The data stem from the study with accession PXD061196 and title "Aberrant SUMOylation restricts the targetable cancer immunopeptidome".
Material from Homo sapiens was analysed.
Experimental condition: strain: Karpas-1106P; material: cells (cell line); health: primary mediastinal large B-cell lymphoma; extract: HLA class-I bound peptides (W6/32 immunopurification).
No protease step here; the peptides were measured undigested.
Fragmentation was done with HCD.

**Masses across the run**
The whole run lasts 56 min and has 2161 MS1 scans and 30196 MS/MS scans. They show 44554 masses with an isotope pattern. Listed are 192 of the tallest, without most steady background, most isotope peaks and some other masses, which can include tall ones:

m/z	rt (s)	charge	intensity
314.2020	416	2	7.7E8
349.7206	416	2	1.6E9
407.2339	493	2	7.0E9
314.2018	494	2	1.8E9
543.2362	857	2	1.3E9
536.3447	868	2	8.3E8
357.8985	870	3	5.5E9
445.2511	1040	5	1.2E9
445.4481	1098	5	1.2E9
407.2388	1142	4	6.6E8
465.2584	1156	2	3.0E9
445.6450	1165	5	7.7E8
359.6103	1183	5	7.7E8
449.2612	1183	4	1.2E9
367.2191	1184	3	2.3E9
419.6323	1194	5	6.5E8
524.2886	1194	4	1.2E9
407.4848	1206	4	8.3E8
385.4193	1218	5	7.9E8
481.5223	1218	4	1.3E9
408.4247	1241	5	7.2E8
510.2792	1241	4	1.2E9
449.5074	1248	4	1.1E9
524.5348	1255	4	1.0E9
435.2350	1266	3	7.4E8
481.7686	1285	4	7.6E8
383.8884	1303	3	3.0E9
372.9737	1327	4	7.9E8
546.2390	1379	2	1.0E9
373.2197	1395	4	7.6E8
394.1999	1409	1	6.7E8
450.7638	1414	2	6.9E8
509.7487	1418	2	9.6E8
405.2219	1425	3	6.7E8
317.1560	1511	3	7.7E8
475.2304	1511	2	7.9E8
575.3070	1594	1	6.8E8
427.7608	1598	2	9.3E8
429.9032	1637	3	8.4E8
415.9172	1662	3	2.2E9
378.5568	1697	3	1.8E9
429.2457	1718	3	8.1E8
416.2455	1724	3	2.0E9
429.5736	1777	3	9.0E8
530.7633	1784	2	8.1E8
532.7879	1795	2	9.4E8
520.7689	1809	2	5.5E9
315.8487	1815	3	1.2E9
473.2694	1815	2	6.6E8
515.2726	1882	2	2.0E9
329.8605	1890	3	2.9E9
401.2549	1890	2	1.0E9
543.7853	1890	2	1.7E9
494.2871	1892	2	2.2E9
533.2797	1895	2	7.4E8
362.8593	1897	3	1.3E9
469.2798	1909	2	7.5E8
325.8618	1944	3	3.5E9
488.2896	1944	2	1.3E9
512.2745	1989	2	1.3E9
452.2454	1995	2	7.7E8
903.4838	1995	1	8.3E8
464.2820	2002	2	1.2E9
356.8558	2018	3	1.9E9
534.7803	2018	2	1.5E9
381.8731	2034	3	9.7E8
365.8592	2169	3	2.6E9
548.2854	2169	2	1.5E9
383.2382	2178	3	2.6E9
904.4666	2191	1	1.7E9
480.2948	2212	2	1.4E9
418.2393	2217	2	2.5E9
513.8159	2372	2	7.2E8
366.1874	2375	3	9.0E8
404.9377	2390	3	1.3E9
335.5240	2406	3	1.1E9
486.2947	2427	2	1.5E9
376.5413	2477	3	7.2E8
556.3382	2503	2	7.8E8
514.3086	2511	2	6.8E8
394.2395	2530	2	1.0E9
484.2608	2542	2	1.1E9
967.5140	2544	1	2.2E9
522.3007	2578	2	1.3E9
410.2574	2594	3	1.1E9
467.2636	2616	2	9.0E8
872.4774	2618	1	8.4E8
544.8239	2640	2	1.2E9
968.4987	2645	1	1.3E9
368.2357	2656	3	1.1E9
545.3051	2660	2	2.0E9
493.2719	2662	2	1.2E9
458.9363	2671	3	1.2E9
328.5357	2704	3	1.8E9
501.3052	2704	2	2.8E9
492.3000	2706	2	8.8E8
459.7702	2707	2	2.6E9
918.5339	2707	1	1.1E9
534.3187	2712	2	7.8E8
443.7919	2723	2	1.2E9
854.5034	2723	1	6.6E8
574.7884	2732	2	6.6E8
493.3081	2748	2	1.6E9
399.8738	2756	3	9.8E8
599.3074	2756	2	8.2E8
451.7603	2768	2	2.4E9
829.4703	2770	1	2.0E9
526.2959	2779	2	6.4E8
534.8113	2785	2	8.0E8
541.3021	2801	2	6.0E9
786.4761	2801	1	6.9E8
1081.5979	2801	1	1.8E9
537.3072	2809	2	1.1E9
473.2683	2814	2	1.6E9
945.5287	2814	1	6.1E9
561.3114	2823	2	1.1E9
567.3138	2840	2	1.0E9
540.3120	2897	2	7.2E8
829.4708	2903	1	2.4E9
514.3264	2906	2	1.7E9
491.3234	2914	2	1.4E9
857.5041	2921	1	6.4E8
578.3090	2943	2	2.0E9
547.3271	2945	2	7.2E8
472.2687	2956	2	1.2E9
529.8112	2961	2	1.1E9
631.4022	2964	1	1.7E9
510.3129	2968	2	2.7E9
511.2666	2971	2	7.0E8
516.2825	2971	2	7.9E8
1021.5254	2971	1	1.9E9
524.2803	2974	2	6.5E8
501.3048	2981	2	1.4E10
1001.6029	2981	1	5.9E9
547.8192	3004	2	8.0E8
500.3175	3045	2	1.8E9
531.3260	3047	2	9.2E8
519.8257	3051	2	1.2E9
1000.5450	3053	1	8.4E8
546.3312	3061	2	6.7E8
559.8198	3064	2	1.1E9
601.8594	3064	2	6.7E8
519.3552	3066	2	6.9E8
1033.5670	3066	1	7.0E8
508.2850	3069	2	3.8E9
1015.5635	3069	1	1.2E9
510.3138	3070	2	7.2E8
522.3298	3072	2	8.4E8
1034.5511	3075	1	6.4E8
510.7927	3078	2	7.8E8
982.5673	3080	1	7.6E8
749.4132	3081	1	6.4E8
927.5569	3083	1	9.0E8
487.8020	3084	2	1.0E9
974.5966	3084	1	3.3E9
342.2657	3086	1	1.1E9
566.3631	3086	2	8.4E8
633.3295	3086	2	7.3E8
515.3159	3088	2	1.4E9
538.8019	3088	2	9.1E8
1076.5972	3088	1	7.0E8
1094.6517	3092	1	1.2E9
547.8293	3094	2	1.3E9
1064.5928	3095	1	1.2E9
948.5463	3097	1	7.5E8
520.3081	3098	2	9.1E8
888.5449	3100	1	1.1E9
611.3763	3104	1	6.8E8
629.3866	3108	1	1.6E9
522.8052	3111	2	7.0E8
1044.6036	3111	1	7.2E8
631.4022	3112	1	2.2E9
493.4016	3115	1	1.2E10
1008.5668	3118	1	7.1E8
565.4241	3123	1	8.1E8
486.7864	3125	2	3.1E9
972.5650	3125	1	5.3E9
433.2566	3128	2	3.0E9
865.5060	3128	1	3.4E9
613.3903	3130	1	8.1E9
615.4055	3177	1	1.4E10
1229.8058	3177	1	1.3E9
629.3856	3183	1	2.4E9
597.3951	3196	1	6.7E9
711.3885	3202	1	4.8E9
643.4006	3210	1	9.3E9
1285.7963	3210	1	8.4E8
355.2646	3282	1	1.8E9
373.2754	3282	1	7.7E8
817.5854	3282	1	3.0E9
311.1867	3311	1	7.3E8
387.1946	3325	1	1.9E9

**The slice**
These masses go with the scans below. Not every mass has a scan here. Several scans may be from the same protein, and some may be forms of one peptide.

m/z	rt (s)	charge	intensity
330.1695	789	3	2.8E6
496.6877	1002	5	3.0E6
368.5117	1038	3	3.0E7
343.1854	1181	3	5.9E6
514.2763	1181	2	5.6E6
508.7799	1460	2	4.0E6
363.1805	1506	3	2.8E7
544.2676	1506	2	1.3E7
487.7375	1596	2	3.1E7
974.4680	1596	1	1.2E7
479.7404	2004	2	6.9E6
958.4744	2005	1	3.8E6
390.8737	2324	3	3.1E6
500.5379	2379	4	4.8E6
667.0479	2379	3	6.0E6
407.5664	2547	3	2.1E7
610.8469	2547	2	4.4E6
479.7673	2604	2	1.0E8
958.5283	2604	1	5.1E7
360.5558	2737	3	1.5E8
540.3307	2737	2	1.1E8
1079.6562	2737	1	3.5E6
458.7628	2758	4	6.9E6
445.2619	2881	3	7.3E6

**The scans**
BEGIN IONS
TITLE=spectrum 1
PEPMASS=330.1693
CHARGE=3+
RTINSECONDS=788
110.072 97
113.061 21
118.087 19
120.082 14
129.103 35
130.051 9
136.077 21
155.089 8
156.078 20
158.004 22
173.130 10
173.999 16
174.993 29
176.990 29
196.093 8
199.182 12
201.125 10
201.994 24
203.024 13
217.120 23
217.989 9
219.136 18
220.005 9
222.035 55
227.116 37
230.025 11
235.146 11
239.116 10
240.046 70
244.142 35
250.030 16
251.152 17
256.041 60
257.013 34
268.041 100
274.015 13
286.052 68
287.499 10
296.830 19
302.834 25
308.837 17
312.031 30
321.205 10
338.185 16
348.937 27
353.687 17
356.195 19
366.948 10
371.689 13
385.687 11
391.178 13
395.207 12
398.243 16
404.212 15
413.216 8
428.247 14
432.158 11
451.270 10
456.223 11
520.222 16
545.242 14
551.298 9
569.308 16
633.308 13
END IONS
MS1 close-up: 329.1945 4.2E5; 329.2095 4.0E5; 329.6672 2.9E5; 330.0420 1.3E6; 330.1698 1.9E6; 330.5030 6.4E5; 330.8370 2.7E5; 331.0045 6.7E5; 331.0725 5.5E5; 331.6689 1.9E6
Assignments: y1 = 118.087; y2 = 219.136; y3 = 356.195; y4²⁺ = 235.146; b2 = 244.142; b3 = 391.178; b3²⁺ = 196.093; b4 = 520.222; b5 = 633.308; b6²⁺ = 385.687; y2-H2O = 201.125; y3-H2O = 338.185; y4-H2O = 451.270; b2-NH3 = 227.116; b4-CH4SO = 456.223; b5-CH4SO = 569.308; parent-CH4SO³⁺ = 308.837; H immonium = 110.072
What it could be:
#1 SRM[Oxidation]EIHTV: very strong
Source protein: Zinc finger and BTB domain-containing protein 34 (ZBTB34, Q8NCN2)

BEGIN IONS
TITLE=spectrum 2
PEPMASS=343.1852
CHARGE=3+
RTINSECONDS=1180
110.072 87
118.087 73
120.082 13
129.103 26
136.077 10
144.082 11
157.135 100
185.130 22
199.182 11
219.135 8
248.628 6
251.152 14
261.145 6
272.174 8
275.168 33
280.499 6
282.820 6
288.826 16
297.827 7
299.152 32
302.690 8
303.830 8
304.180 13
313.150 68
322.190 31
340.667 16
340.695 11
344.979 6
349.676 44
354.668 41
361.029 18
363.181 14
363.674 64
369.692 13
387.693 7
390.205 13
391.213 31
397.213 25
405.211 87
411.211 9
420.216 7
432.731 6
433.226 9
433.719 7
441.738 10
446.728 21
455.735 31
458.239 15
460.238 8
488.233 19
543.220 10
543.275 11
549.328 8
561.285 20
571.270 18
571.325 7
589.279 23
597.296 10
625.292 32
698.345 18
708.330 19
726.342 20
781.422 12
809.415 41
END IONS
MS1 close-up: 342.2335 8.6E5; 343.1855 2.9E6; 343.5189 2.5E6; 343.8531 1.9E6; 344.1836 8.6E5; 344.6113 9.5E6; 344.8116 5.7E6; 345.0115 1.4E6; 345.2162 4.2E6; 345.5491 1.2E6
Assignments: y1 = 118.087; y2 = 219.135; b2 = 185.130; b3 = 322.190; b5 = 549.328; b5²⁺ = 275.168; b7 = 809.415; b7²⁺ = 405.211; b8²⁺ = 455.735; b3-H2O = 304.180; b8-H2O²⁺ = 446.728; a2 = 157.135; a7 = 781.422; internal ARME = 488.233; H immonium = 110.072
What it could be:
#1 ALHARMETV: strong
Source protein: RNA polymerase II elongation factor ELL2 (ELL2, O00472)

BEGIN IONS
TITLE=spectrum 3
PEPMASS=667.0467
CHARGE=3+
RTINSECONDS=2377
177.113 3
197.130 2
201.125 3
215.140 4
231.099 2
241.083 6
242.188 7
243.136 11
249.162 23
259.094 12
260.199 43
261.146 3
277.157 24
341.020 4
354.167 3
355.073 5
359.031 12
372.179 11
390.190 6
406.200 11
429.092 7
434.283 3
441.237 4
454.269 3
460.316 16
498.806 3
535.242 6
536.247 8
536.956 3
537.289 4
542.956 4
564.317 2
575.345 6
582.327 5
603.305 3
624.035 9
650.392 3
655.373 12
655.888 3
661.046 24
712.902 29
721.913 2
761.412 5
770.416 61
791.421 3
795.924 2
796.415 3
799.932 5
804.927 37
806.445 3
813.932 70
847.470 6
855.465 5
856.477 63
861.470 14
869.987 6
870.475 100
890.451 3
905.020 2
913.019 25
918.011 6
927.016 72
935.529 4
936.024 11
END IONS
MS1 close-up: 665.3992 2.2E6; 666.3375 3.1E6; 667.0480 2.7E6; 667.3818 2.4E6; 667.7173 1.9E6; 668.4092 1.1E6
Assignments: y2 = 260.199; y4 = 460.316; y5 = 575.345; y8 = 890.451; y16³⁺ = 624.035; b2 = 243.136; b7²⁺ = 434.283; b8²⁺ = 498.806; b12²⁺ = 712.902; b13²⁺ = 770.416; b14²⁺ = 813.932; b15²⁺ = 870.475; b16²⁺ = 927.016; y2-H2O = 242.188; y14-NH3²⁺ = 806.445; b3-H2O²⁺ = 177.113; b13-H2O²⁺ = 761.412; b14-H2O²⁺ = 804.927; b15-H2O²⁺ = 861.470; b16-H2O²⁺ = 918.011; a2 = 215.140; parent-H2O³⁺ = 661.046; internal SI = 201.125
What it could be:
#1 ELKRIARELAEDDSILK: very strong
Source protein: ATP synthase F(0) complex subunit e, mitochondrial (ATP5ME, P56385)

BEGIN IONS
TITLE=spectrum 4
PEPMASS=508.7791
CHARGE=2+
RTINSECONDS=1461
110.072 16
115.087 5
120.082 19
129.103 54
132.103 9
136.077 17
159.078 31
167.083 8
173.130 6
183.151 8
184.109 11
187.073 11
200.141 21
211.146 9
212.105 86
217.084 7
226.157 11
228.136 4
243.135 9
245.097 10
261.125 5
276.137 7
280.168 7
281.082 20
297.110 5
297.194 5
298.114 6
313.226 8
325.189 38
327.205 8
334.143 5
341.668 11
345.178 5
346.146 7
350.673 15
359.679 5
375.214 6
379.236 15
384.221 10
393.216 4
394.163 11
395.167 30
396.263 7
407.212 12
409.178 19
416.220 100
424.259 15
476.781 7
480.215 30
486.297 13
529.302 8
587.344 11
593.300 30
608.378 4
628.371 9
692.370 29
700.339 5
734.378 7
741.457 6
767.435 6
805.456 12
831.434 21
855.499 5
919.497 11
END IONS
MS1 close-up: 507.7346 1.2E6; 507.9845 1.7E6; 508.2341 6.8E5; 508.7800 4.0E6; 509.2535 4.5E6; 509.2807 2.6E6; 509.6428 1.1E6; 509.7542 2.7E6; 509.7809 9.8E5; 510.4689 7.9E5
Assignments: y2 = 281.082; y3 = 409.178; y4 = 480.215; y5 = 593.300; y6 = 692.370; y7 = 805.456; y8 = 919.497; b2 = 212.105; b3 = 325.189; b4 = 424.259; b6 = 608.378; y2-CH4SO = 217.084; y3-CH4SO = 345.178; y4-CH4SO = 416.220; y5-CH4SO = 529.302; y6-CH4SO = 628.371; y7-CH4SO = 741.457; y8-CH4SO = 855.499; a2 = 184.109; a3 = 297.194; a4 = 396.263; parent-CH4SO²⁺ = 476.781; internal IAK = 313.226; internal NIV = 327.205
What it could be:
#1 PNIVIAKM[Oxidation]D: very strong
Source protein: Protein disulfide-isomerase A3 (PDIA3, P30101)

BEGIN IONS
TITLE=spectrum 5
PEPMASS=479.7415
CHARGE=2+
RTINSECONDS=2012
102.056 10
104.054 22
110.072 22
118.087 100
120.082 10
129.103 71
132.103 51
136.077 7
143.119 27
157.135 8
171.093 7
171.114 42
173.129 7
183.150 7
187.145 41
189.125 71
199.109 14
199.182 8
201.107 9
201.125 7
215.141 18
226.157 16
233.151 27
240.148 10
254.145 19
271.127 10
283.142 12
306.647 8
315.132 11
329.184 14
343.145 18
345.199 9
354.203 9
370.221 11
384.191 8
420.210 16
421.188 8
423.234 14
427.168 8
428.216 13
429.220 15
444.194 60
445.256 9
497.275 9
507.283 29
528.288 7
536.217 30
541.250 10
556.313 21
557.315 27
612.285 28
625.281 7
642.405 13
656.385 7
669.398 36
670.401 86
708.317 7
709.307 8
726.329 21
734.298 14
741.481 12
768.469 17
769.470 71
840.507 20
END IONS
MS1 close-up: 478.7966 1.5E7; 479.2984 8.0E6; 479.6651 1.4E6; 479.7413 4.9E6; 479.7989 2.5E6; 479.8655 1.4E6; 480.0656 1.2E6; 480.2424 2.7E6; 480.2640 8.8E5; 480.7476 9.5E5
Assignments: y1 = 132.103; y2 = 233.151; b2 = 199.109; b4 = 444.194; b5 = 541.250; b6 = 612.285; b7 = 726.329; y2-H2O = 215.141; y3-H2O = 329.184; y5-H2O = 497.275; b4-NH3 = 427.168; b7-H2O = 708.317; b7-NH3 = 709.307; a2 = 171.114; internal NPA = 283.142; internal PMN = 343.145; internal PANT = 384.191; internal PMNPAN = 625.281; M immonium = 104.054
What it could be:
#1 TPMNPANTI: very strong
Source protein: RNA polymerase II elongation factor ELL2 (ELL2, O00472)

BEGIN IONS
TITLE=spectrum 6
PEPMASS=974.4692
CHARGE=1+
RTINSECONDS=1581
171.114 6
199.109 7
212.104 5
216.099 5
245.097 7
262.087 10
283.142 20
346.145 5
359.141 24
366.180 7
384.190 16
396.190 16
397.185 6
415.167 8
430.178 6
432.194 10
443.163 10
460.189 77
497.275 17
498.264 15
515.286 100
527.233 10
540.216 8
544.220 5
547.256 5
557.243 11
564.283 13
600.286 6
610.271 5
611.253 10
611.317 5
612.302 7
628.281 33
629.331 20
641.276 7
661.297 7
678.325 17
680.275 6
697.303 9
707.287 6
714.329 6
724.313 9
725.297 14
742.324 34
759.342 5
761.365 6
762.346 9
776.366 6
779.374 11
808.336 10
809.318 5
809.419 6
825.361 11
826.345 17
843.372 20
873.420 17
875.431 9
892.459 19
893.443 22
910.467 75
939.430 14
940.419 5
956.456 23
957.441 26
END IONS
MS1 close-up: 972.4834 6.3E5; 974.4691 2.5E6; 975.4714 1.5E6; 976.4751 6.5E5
Relative to scan 5, the neutral mass is about 15.99 Da heavier. Shared peaks include scan 5's b2. Moved by the same mass: scan 5's b4 to 460.189, b5 to 557.243, b6 to 628.281, b7 to 742.324.
Assignments: y5 = 515.286; y6 = 629.331; y7 = 776.366; y8 = 873.420; b2 = 199.109; b3 = 346.145; b4 = 460.189; b5 = 557.243; b6 = 628.281; b7 = 742.324; b8 = 843.372; y5-H2O = 497.275; y5-NH3 = 498.264; y6-H2O = 611.317; y6-NH3 = 612.302; y7-NH3 = 759.342; y8-CH4SO = 809.419; b4-CH4SO = 396.190; b4-NH3 = 443.163; b5-NH3 = 540.216; b6-CH4SO = 564.283; b6-H2O = 610.271; b6-NH3 = 611.253; b7-CH4SO = 678.325; b7-H2O = 724.313; b7-NH3 = 725.297; b8-CH4SO = 779.374; b8-H2O = 825.361; b8-NH3 = 826.345; a2 = 171.114; a4 = 432.194; a6 = 600.286; a7 = 714.329; parent-CH4SO = 910.467; parent-H2O = 956.456; parent-NH3 = 957.441; internal NP = 212.104; internal NT = 216.099; internal PM[Oxidation] = 245.097; internal M[Oxidation]N = 262.087; internal NPA = 283.142; internal PM[Oxidation]N = 359.141; internal PANT = 384.190; internal NPAN = 397.185; internal M[Oxidation]NPA = 430.178; internal PM[Oxidation]NPA = 527.233; internal PM[Oxidation]NPAN = 641.276
What it could be:
#1 TPM[Oxidation]NPANTI: very strong
Source protein: RNA polymerase II elongation factor ELL2 (ELL2, O00472)

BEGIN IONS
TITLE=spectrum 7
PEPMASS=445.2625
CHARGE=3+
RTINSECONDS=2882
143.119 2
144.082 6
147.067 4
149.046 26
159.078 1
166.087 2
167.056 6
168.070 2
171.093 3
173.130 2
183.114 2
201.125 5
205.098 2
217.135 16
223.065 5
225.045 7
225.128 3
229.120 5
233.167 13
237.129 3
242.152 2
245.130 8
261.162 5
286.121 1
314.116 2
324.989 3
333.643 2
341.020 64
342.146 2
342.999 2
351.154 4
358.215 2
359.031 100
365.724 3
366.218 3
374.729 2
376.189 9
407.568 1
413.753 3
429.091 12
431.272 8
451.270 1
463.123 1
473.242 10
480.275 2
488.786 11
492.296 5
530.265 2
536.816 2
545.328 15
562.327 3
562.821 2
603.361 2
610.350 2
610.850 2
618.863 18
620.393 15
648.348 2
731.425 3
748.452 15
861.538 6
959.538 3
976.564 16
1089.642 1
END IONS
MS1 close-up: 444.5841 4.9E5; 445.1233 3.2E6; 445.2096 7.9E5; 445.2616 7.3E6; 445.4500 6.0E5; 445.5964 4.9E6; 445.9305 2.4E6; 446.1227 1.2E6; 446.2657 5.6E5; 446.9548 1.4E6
Assignments: y4 = 492.296; y5 = 620.393; y6 = 748.452; y6²⁺ = 374.729; y7 = 861.538; y7²⁺ = 431.272; y8 = 976.564; y8²⁺ = 488.786; y9 = 1089.642; y9²⁺ = 545.328; y10²⁺ = 618.863; b2 = 245.130; b3 = 358.215; b4 = 473.242; y5-NH3 = 603.361; y6-NH3 = 731.425; y6-NH3²⁺ = 366.218; y8-NH3 = 959.538; y8-NH3²⁺ = 480.275; y9-NH3²⁺ = 536.816; y10-NH3²⁺ = 610.350; a2 = 217.135; internal FLD = 376.189; y10-NH3²⁺ M+1 = 610.850
What it could be:
#1 PFLDIQKRFGL: very strong
Source protein: NADH dehydrogenase [ubiquinone] iron-sulfur protein 5 (NDUFS5, O43920)

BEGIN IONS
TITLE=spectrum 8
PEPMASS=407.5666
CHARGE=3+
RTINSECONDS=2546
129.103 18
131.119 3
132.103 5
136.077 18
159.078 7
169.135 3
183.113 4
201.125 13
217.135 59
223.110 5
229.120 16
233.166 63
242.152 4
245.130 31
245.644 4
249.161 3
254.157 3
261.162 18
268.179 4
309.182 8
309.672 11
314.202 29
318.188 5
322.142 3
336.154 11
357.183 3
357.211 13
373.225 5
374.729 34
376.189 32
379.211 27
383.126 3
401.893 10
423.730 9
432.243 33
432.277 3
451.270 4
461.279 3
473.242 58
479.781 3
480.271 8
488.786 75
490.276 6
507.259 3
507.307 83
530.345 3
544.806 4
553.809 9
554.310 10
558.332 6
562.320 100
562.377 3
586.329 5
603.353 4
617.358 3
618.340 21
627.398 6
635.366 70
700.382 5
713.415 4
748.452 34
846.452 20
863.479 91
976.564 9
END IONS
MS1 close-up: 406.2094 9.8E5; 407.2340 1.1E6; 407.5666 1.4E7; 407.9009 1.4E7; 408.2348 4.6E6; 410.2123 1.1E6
Compared with scan 7, this peptide measures about 113.09 Da lighter. The peaks in common include scan 7's b2 and b4. Shifted by that mass, divided by the ion's charge: scan 7's y4 to 379.211 (y3 here), y5 to 507.307 (y4 here), y6 to 635.366 (y5 here), y6²⁺ to 318.188 (y5²⁺ here), y7 to 748.452 (y6 here).
Assignments: y2 = 223.110; y3 = 379.211; y4 = 507.307; y4²⁺ = 254.157; y5 = 635.366; y5²⁺ = 318.188; y6 = 748.452; y6²⁺ = 374.729; y7 = 863.479; y7²⁺ = 432.243; y8 = 976.564; y8²⁺ = 488.786; y9²⁺ = 562.320; b2 = 245.130; b4 = 473.242; b5 = 586.329; y4-NH3 = 490.276; y4-NH3²⁺ = 245.644; y5-NH3 = 618.340; y5-NH3²⁺ = 309.672; y7-NH3 = 846.452; y7-NH3²⁺ = 423.730; y8-H2O²⁺ = 479.781; y8-NH3²⁺ = 480.271; y9-NH3²⁺ = 553.809; a2 = 217.135; a5 = 558.332; parent-NH3³⁺ = 401.893; internal LD-CO = 201.125; internal LD = 229.120; internal FL-CO = 233.166; internal IQ = 242.152; internal FL = 261.162; internal FLD = 376.189; internal KRF = 432.277; y9-NH3²⁺ M+1 = 554.310
What it could be:
#1 PFLDIQKRFG: very strong
Source protein: NADH dehydrogenase [ubiquinone] iron-sulfur protein 5 (NDUFS5, O43920)

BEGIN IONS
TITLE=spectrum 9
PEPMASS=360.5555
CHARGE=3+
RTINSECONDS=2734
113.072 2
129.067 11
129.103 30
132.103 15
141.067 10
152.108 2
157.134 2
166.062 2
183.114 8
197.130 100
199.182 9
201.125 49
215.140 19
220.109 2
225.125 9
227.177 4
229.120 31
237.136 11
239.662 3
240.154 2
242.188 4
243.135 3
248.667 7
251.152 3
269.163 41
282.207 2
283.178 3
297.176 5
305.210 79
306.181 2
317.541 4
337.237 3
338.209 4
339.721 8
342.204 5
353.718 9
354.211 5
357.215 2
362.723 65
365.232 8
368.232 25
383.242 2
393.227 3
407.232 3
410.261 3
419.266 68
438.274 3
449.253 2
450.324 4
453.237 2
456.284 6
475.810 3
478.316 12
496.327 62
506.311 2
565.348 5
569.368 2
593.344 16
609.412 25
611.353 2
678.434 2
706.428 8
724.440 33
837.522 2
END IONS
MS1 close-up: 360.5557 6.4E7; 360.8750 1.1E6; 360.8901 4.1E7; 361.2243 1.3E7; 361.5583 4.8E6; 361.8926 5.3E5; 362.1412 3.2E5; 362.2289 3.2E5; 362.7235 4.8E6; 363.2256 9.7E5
Assignments: y3 = 383.242; y4 = 496.327; y4²⁺ = 248.667; y5 = 609.412; y5²⁺ = 305.210; y6 = 724.440; y6²⁺ = 362.723; y7 = 837.522; y7²⁺ = 419.266; y8²⁺ = 475.810; y8³⁺ = 317.541; b2 = 243.135; y3-H2O = 365.232; y4-H2O = 478.316; y4-NH3²⁺ = 240.154; y6-H2O = 706.428; y6-H2O²⁺ = 353.718; y6-NH3²⁺ = 354.211; y7-H2O²⁺ = 410.261; b2-H2O = 225.125; b3-H2O = 338.209; b4-H2O = 453.237; a2 = 215.140; internal IL-CO = 199.182; internal LD-CO = 201.125; internal IL = 227.177; internal LD = 229.120; internal IH = 251.152; internal ILD = 342.204
What it could be:
#1 EILDLIHKV: very strong
Source protein: TATA-binding protein-associated factor 172 (BTAF1, O14981)

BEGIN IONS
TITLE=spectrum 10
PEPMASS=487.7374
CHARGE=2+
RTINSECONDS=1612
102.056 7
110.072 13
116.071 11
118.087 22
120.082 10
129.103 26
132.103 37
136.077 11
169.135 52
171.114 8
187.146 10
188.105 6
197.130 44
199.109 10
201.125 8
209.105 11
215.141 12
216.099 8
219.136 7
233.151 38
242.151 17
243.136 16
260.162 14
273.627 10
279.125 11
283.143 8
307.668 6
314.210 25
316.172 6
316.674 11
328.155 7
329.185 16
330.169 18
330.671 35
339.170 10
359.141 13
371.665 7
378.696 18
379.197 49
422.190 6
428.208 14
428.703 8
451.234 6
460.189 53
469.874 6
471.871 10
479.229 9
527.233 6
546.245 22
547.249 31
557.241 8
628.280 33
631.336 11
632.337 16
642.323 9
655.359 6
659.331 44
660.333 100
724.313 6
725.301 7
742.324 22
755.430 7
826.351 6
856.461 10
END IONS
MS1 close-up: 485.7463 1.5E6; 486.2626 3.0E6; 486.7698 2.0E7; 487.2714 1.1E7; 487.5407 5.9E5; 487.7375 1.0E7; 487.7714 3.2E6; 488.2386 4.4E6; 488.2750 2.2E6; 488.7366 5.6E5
The same neutral mass as scan 6, at another charge. Recurring here: scan 6's b2, b4, b5, b6 and b7.
Assignments: y1 = 132.103; y2 = 233.151; b2 = 199.109; b4 = 460.189; b5 = 557.241; b6 = 628.280; b7 = 742.324; y2-H2O = 215.141; y3-H2O = 329.185; y3-NH3 = 330.169; b7-H2O = 724.313; b7-NH3 = 725.301; b8-NH3 = 826.351; a2 = 171.114; parent-NH3²⁺ = 479.229; internal NPA = 283.143; internal PM[Oxidation]N = 359.141; internal PM[Oxidation]NPA = 527.233
What it could be:
#1 TPM[Oxidation]NPANTI: very strong
Source protein: RNA polymerase II elongation factor ELL2 (ELL2, O00472)

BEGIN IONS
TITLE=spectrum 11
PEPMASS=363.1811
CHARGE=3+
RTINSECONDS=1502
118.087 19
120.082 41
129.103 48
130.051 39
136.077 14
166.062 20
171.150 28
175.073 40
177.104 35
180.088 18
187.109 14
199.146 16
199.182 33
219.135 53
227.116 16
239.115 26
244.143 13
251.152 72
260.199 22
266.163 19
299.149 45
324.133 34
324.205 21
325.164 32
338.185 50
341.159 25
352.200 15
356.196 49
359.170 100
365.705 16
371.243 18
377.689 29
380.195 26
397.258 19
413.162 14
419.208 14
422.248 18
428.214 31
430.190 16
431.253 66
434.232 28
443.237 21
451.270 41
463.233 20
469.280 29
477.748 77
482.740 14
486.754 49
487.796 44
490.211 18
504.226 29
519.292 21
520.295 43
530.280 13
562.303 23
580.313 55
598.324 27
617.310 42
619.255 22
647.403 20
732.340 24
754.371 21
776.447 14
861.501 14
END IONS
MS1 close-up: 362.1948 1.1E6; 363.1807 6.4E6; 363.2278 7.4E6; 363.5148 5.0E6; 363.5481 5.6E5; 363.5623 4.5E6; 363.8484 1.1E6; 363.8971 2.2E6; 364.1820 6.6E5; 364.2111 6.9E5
Against scan 1, the neutral mass is about 99.04 Da heavier. Recurring here: that scan's y1, y2 and y3. Moved by the same mass: scan 1's b3 to 490.211 (b4 here), b4 to 619.255 (b5 here), b5 to 732.340 (b6 here).
Assignments: y1 = 118.087; y2 = 219.135; y3 = 356.196; y4 = 469.280; y5 = 598.324; y7²⁺ = 443.237; y8²⁺ = 486.754; b3 = 359.170; b3²⁺ = 180.088; b4 = 490.211; b5 = 619.255; b6 = 732.340; y3-H2O = 338.185; y4-H2O = 451.270; y5-H2O = 580.313; y7-H2O²⁺ = 434.232; y8-H2O²⁺ = 477.748; b3-H2O = 341.159; a2 = 175.073; internal IHT = 352.200; internal EIH = 380.195; internal SRME = 504.226; internal RMEI = 530.280
What it could be:
#1 DSRMEIHTV: very strong
Source protein: Zinc finger and BTB domain-containing protein 34 (ZBTB34, Q8NCN2)

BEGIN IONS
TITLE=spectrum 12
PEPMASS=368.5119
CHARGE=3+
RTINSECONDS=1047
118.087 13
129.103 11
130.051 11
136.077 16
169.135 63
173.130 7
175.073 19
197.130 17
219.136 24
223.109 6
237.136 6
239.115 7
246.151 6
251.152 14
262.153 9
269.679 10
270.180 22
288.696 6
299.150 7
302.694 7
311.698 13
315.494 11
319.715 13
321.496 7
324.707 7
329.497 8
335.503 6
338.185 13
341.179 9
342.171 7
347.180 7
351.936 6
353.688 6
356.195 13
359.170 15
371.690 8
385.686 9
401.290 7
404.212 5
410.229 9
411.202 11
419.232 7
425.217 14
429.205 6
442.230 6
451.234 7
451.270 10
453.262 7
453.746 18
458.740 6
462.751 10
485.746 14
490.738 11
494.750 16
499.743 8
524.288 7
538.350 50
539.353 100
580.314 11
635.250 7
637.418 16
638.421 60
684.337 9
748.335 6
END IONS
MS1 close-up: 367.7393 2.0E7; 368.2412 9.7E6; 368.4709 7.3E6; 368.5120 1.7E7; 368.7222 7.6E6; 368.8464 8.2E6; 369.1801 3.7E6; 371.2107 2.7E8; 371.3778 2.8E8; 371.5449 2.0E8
Relative to scan 11, the neutral mass is about 15.99 Da heavier. The peaks in common include that scan's b3, y1, y2 and y3. Moved by the same mass, divided by the ion's charge: scan 11's b5 to 635.250, b6 to 748.335, y7²⁺ to 451.234, y8²⁺ to 494.750.
Assignments: y1 = 118.087; y2 = 219.136; y3 = 356.195; y7²⁺ = 451.234; y8²⁺ = 494.750; b3 = 359.170; b5 = 635.250; b6 = 748.335; y3-H2O = 338.185; y4-H2O = 451.270; y5-H2O = 580.314; y7-CH4SO²⁺ = 419.232; y7-H2O²⁺ = 442.230; y8-CH4SO²⁺ = 462.751; y8-H2O²⁺ = 485.746; b6-CH4SO = 684.337; a2 = 175.073; parent-CH4SO³⁺ = 347.180
What it could be:
#1 DSRM[Oxidation]EIHTV: very strong
Source protein: Zinc finger and BTB domain-containing protein 34 (ZBTB34, Q8NCN2)

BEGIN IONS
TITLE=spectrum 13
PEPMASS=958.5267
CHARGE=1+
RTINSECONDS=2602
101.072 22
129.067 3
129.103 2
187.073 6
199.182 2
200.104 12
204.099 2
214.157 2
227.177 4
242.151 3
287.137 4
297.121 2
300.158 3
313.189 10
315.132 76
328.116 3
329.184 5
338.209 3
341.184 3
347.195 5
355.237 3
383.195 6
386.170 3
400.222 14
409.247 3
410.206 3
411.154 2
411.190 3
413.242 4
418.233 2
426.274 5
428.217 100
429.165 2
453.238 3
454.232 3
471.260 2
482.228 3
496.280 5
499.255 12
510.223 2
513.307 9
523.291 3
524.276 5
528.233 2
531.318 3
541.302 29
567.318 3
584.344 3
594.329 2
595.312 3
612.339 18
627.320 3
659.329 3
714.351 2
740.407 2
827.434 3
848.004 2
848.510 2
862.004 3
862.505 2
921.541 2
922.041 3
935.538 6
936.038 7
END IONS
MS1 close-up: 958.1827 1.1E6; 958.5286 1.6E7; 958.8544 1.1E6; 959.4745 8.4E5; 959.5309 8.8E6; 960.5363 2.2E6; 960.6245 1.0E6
Assignments: y3 = 347.195; y4 = 418.233; y5 = 531.318; b2 = 187.073; b3 = 315.132; b4 = 428.217; b5 = 541.302; b6 = 612.339; b8 = 827.434; y3-H2O = 329.184; y4-H2O = 400.222; y5-H2O = 513.307; b4-H2O = 410.206; b4-NH3 = 411.190; b5-H2O = 523.291; b5-NH3 = 524.276; b6-H2O = 594.329; b6-NH3 = 595.312; a3 = 287.137; a6 = 584.344; internal LI-CO = 199.182; internal AQ = 200.104; internal QL-CO = 214.157; internal LI = 227.177; internal QL = 242.151; internal AQL = 313.189; internal QLI = 355.237; internal AQLI = 426.274; Q immonium = 101.072
What it could be:
#1 DAQLIAQSI: very strong
Source protein: Amyloid-beta A4 precursor protein-binding family A member 1 (APBA1, Q02410) (or a close relative)

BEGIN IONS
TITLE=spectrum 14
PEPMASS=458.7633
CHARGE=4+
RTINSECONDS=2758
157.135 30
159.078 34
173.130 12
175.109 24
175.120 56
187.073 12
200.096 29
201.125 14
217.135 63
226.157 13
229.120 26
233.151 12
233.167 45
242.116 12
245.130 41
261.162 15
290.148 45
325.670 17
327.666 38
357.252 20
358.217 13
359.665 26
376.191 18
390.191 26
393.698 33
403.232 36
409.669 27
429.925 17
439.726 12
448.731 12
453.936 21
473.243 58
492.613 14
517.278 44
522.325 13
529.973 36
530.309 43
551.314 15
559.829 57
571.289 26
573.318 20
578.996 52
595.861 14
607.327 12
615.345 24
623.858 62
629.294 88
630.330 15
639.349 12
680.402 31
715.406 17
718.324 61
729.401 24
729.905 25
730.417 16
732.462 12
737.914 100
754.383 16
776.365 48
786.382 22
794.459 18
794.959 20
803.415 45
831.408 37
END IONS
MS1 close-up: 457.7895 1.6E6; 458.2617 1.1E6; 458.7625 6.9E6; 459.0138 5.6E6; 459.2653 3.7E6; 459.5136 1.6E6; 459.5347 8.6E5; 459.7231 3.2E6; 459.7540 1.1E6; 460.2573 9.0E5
Relative to scan 7, this peptide measures about 498.26 Da heavier. Shared peaks include that scan's b2, b3 and b4. Shifted by that mass, divided by the ion's charge: that scan's y6²⁺ to 623.858 (y10²⁺ here), y7²⁺ to 680.402 (y11²⁺ here), y8²⁺ to 737.914 (y12²⁺ here), y9²⁺ to 794.459 (y13²⁺ here).
Assignments: y1 = 175.120; y2 = 290.148; y3 = 403.232; y4 = 517.278; y9²⁺ = 559.829; y10²⁺ = 623.858; y11²⁺ = 680.402; y11³⁺ = 453.936; y12²⁺ = 737.914; y13²⁺ = 794.459; y13³⁺ = 529.973; y14³⁺ = 578.996; b2 = 245.130; b3 = 358.217; b4 = 473.243; b12²⁺ = 715.406; y9-NH3²⁺ = 551.314; y10-NH3²⁺ = 615.345; y12-NH3²⁺ = 729.401; a2 = 217.135; internal LD-CO = 201.125; internal LD = 229.120; internal FL-CO = 233.167; internal FL = 261.162; internal FLD = 376.191; y13³⁺ M+1 = 530.309; y12-NH3²⁺ M+1 = 729.905; y13²⁺ M+1 = 794.959
What it could be:
#1 PFLDIQKRFGLNIDR: very strong
Source protein: NADH dehydrogenase [ubiquinone] iron-sulfur protein 5 (NDUFS5, O43920)

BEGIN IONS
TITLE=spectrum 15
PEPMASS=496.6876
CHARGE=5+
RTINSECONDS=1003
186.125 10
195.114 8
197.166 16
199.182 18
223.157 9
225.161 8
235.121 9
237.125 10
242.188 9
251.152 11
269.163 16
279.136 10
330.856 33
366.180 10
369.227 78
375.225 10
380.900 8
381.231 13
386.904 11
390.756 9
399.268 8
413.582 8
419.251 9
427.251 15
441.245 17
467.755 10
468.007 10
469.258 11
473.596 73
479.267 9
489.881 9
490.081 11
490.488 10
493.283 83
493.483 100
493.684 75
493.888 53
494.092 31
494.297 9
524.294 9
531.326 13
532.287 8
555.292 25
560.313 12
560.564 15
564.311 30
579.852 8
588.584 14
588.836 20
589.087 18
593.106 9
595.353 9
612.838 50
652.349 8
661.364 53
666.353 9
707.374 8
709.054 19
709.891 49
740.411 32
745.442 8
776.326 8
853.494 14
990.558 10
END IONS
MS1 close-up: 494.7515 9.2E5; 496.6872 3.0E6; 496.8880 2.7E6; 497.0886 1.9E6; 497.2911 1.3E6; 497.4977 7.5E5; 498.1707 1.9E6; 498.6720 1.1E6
Assignments: y3 = 369.227; y5 = 555.292; y7 = 740.411; y8 = 853.494; y8²⁺ = 427.251; y9 = 990.558; y9³⁺ = 330.856; y10²⁺ = 564.311; y11²⁺ = 612.838; y12²⁺ = 661.364; y12³⁺ = 441.245; y13²⁺ = 709.891; y13³⁺ = 473.596; y18³⁺ = 666.353; y19³⁺ = 709.054; b2 = 242.188; b7²⁺ = 399.268; b9²⁺ = 531.326; b10²⁺ = 579.852; b10³⁺ = 386.904; b11³⁺ = 419.251; b13²⁺ = 745.442; b2-NH3 = 225.161; b7-NH3²⁺ = 390.756; parent-NH3⁵⁺ = 493.283; internal GK = 186.125; internal PP = 195.114; internal HI-CO = 223.157; internal PH = 235.121; internal HI = 251.152; parent-NH3⁵⁺ M+1 = 493.483; parent-NH3⁵⁺ M+2 = 493.684; parent-NH3⁵⁺ M+3 = 493.888
What it could be:
#1 KLIKEGKYTPPPHHIGKGEPRP: very strong
Source protein: NADH dehydrogenase [ubiquinone] iron-sulfur protein 5 (NDUFS5, O43920)

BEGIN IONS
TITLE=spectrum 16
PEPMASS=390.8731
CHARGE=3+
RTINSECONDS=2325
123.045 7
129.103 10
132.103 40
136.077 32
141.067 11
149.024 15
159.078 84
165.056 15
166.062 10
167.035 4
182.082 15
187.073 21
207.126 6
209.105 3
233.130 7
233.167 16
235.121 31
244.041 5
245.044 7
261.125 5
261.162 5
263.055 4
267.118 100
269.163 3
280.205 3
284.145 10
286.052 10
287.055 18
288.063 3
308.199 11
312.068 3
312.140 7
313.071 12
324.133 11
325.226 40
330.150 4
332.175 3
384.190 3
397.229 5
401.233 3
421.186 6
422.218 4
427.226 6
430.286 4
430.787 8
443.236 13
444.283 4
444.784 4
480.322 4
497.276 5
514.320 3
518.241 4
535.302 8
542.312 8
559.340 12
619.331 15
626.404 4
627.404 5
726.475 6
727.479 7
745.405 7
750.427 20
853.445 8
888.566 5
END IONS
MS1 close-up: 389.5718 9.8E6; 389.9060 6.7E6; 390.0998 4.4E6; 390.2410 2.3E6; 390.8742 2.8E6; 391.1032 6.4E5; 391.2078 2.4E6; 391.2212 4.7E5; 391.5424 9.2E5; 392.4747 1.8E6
Assignments: none
What it could be: unidentified

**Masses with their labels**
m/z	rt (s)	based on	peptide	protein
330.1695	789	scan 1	SRM[Oxidation]EIHTV	ZBTB34
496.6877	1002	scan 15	KLIKEGKYTPPPHHIGKGEPRP	NDUFS5
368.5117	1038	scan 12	DSRM[Oxidation]EIHTV	ZBTB34
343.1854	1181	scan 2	ALHARMETV	ELL2
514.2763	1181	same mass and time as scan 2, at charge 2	ALHARMETV	ELL2
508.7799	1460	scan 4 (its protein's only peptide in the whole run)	PNIVIAKM[Oxidation]D	PDIA3 (rests on one peptide)
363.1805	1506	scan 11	DSRMEIHTV	ZBTB34
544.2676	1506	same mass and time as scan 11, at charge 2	DSRMEIHTV	ZBTB34
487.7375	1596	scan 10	TPM[Oxidation]NPANTI	ELL2
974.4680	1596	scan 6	TPM[Oxidation]NPANTI	ELL2
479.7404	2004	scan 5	TPMNPANTI	ELL2
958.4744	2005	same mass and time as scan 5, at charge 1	TPMNPANTI	ELL2
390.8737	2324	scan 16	unknown	-
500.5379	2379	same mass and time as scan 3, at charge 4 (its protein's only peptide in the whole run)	ELKRIARELAEDDSILK	ATP5ME (rests on one peptide)
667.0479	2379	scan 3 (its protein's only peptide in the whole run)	ELKRIARELAEDDSILK	ATP5ME (rests on one peptide)
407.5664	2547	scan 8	PFLDIQKRFG	NDUFS5
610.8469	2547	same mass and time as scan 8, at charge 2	PFLDIQKRFG	NDUFS5
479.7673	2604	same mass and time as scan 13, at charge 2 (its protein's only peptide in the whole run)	DAQLIAQSI	APBA1 (or a close relative) (rests on one peptide)
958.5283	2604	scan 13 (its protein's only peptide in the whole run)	DAQLIAQSI	APBA1 (or a close relative) (rests on one peptide)
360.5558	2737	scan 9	EILDLIHKV	BTAF1
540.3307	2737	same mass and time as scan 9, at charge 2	EILDLIHKV	BTAF1
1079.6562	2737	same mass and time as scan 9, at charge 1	EILDLIHKV	BTAF1
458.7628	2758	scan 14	PFLDIQKRFGLNIDR	NDUFS5
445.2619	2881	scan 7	PFLDIQKRFGL	NDUFS5

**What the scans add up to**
- Scans 1, 11 and 12: 2 peptides of Zinc finger and BTB domain-containing protein 34 (ZBTB34, Q8NCN2). These scans cover residues 487-495 of its 500 residues.
- Scans 2, 5, 6 and 10: 2 peptides of RNA polymerase II elongation factor ELL2 (ELL2, O00472). These scans cover residues 184-192 and 557-565 of its 640 residues.
- Scans 7, 8, 14 and 15: 4 peptides of NADH dehydrogenase [ubiquinone] iron-sulfur protein 5 (NDUFS5, O43920). These scans cover residues 2-16 and 85-106 of its 106 residues.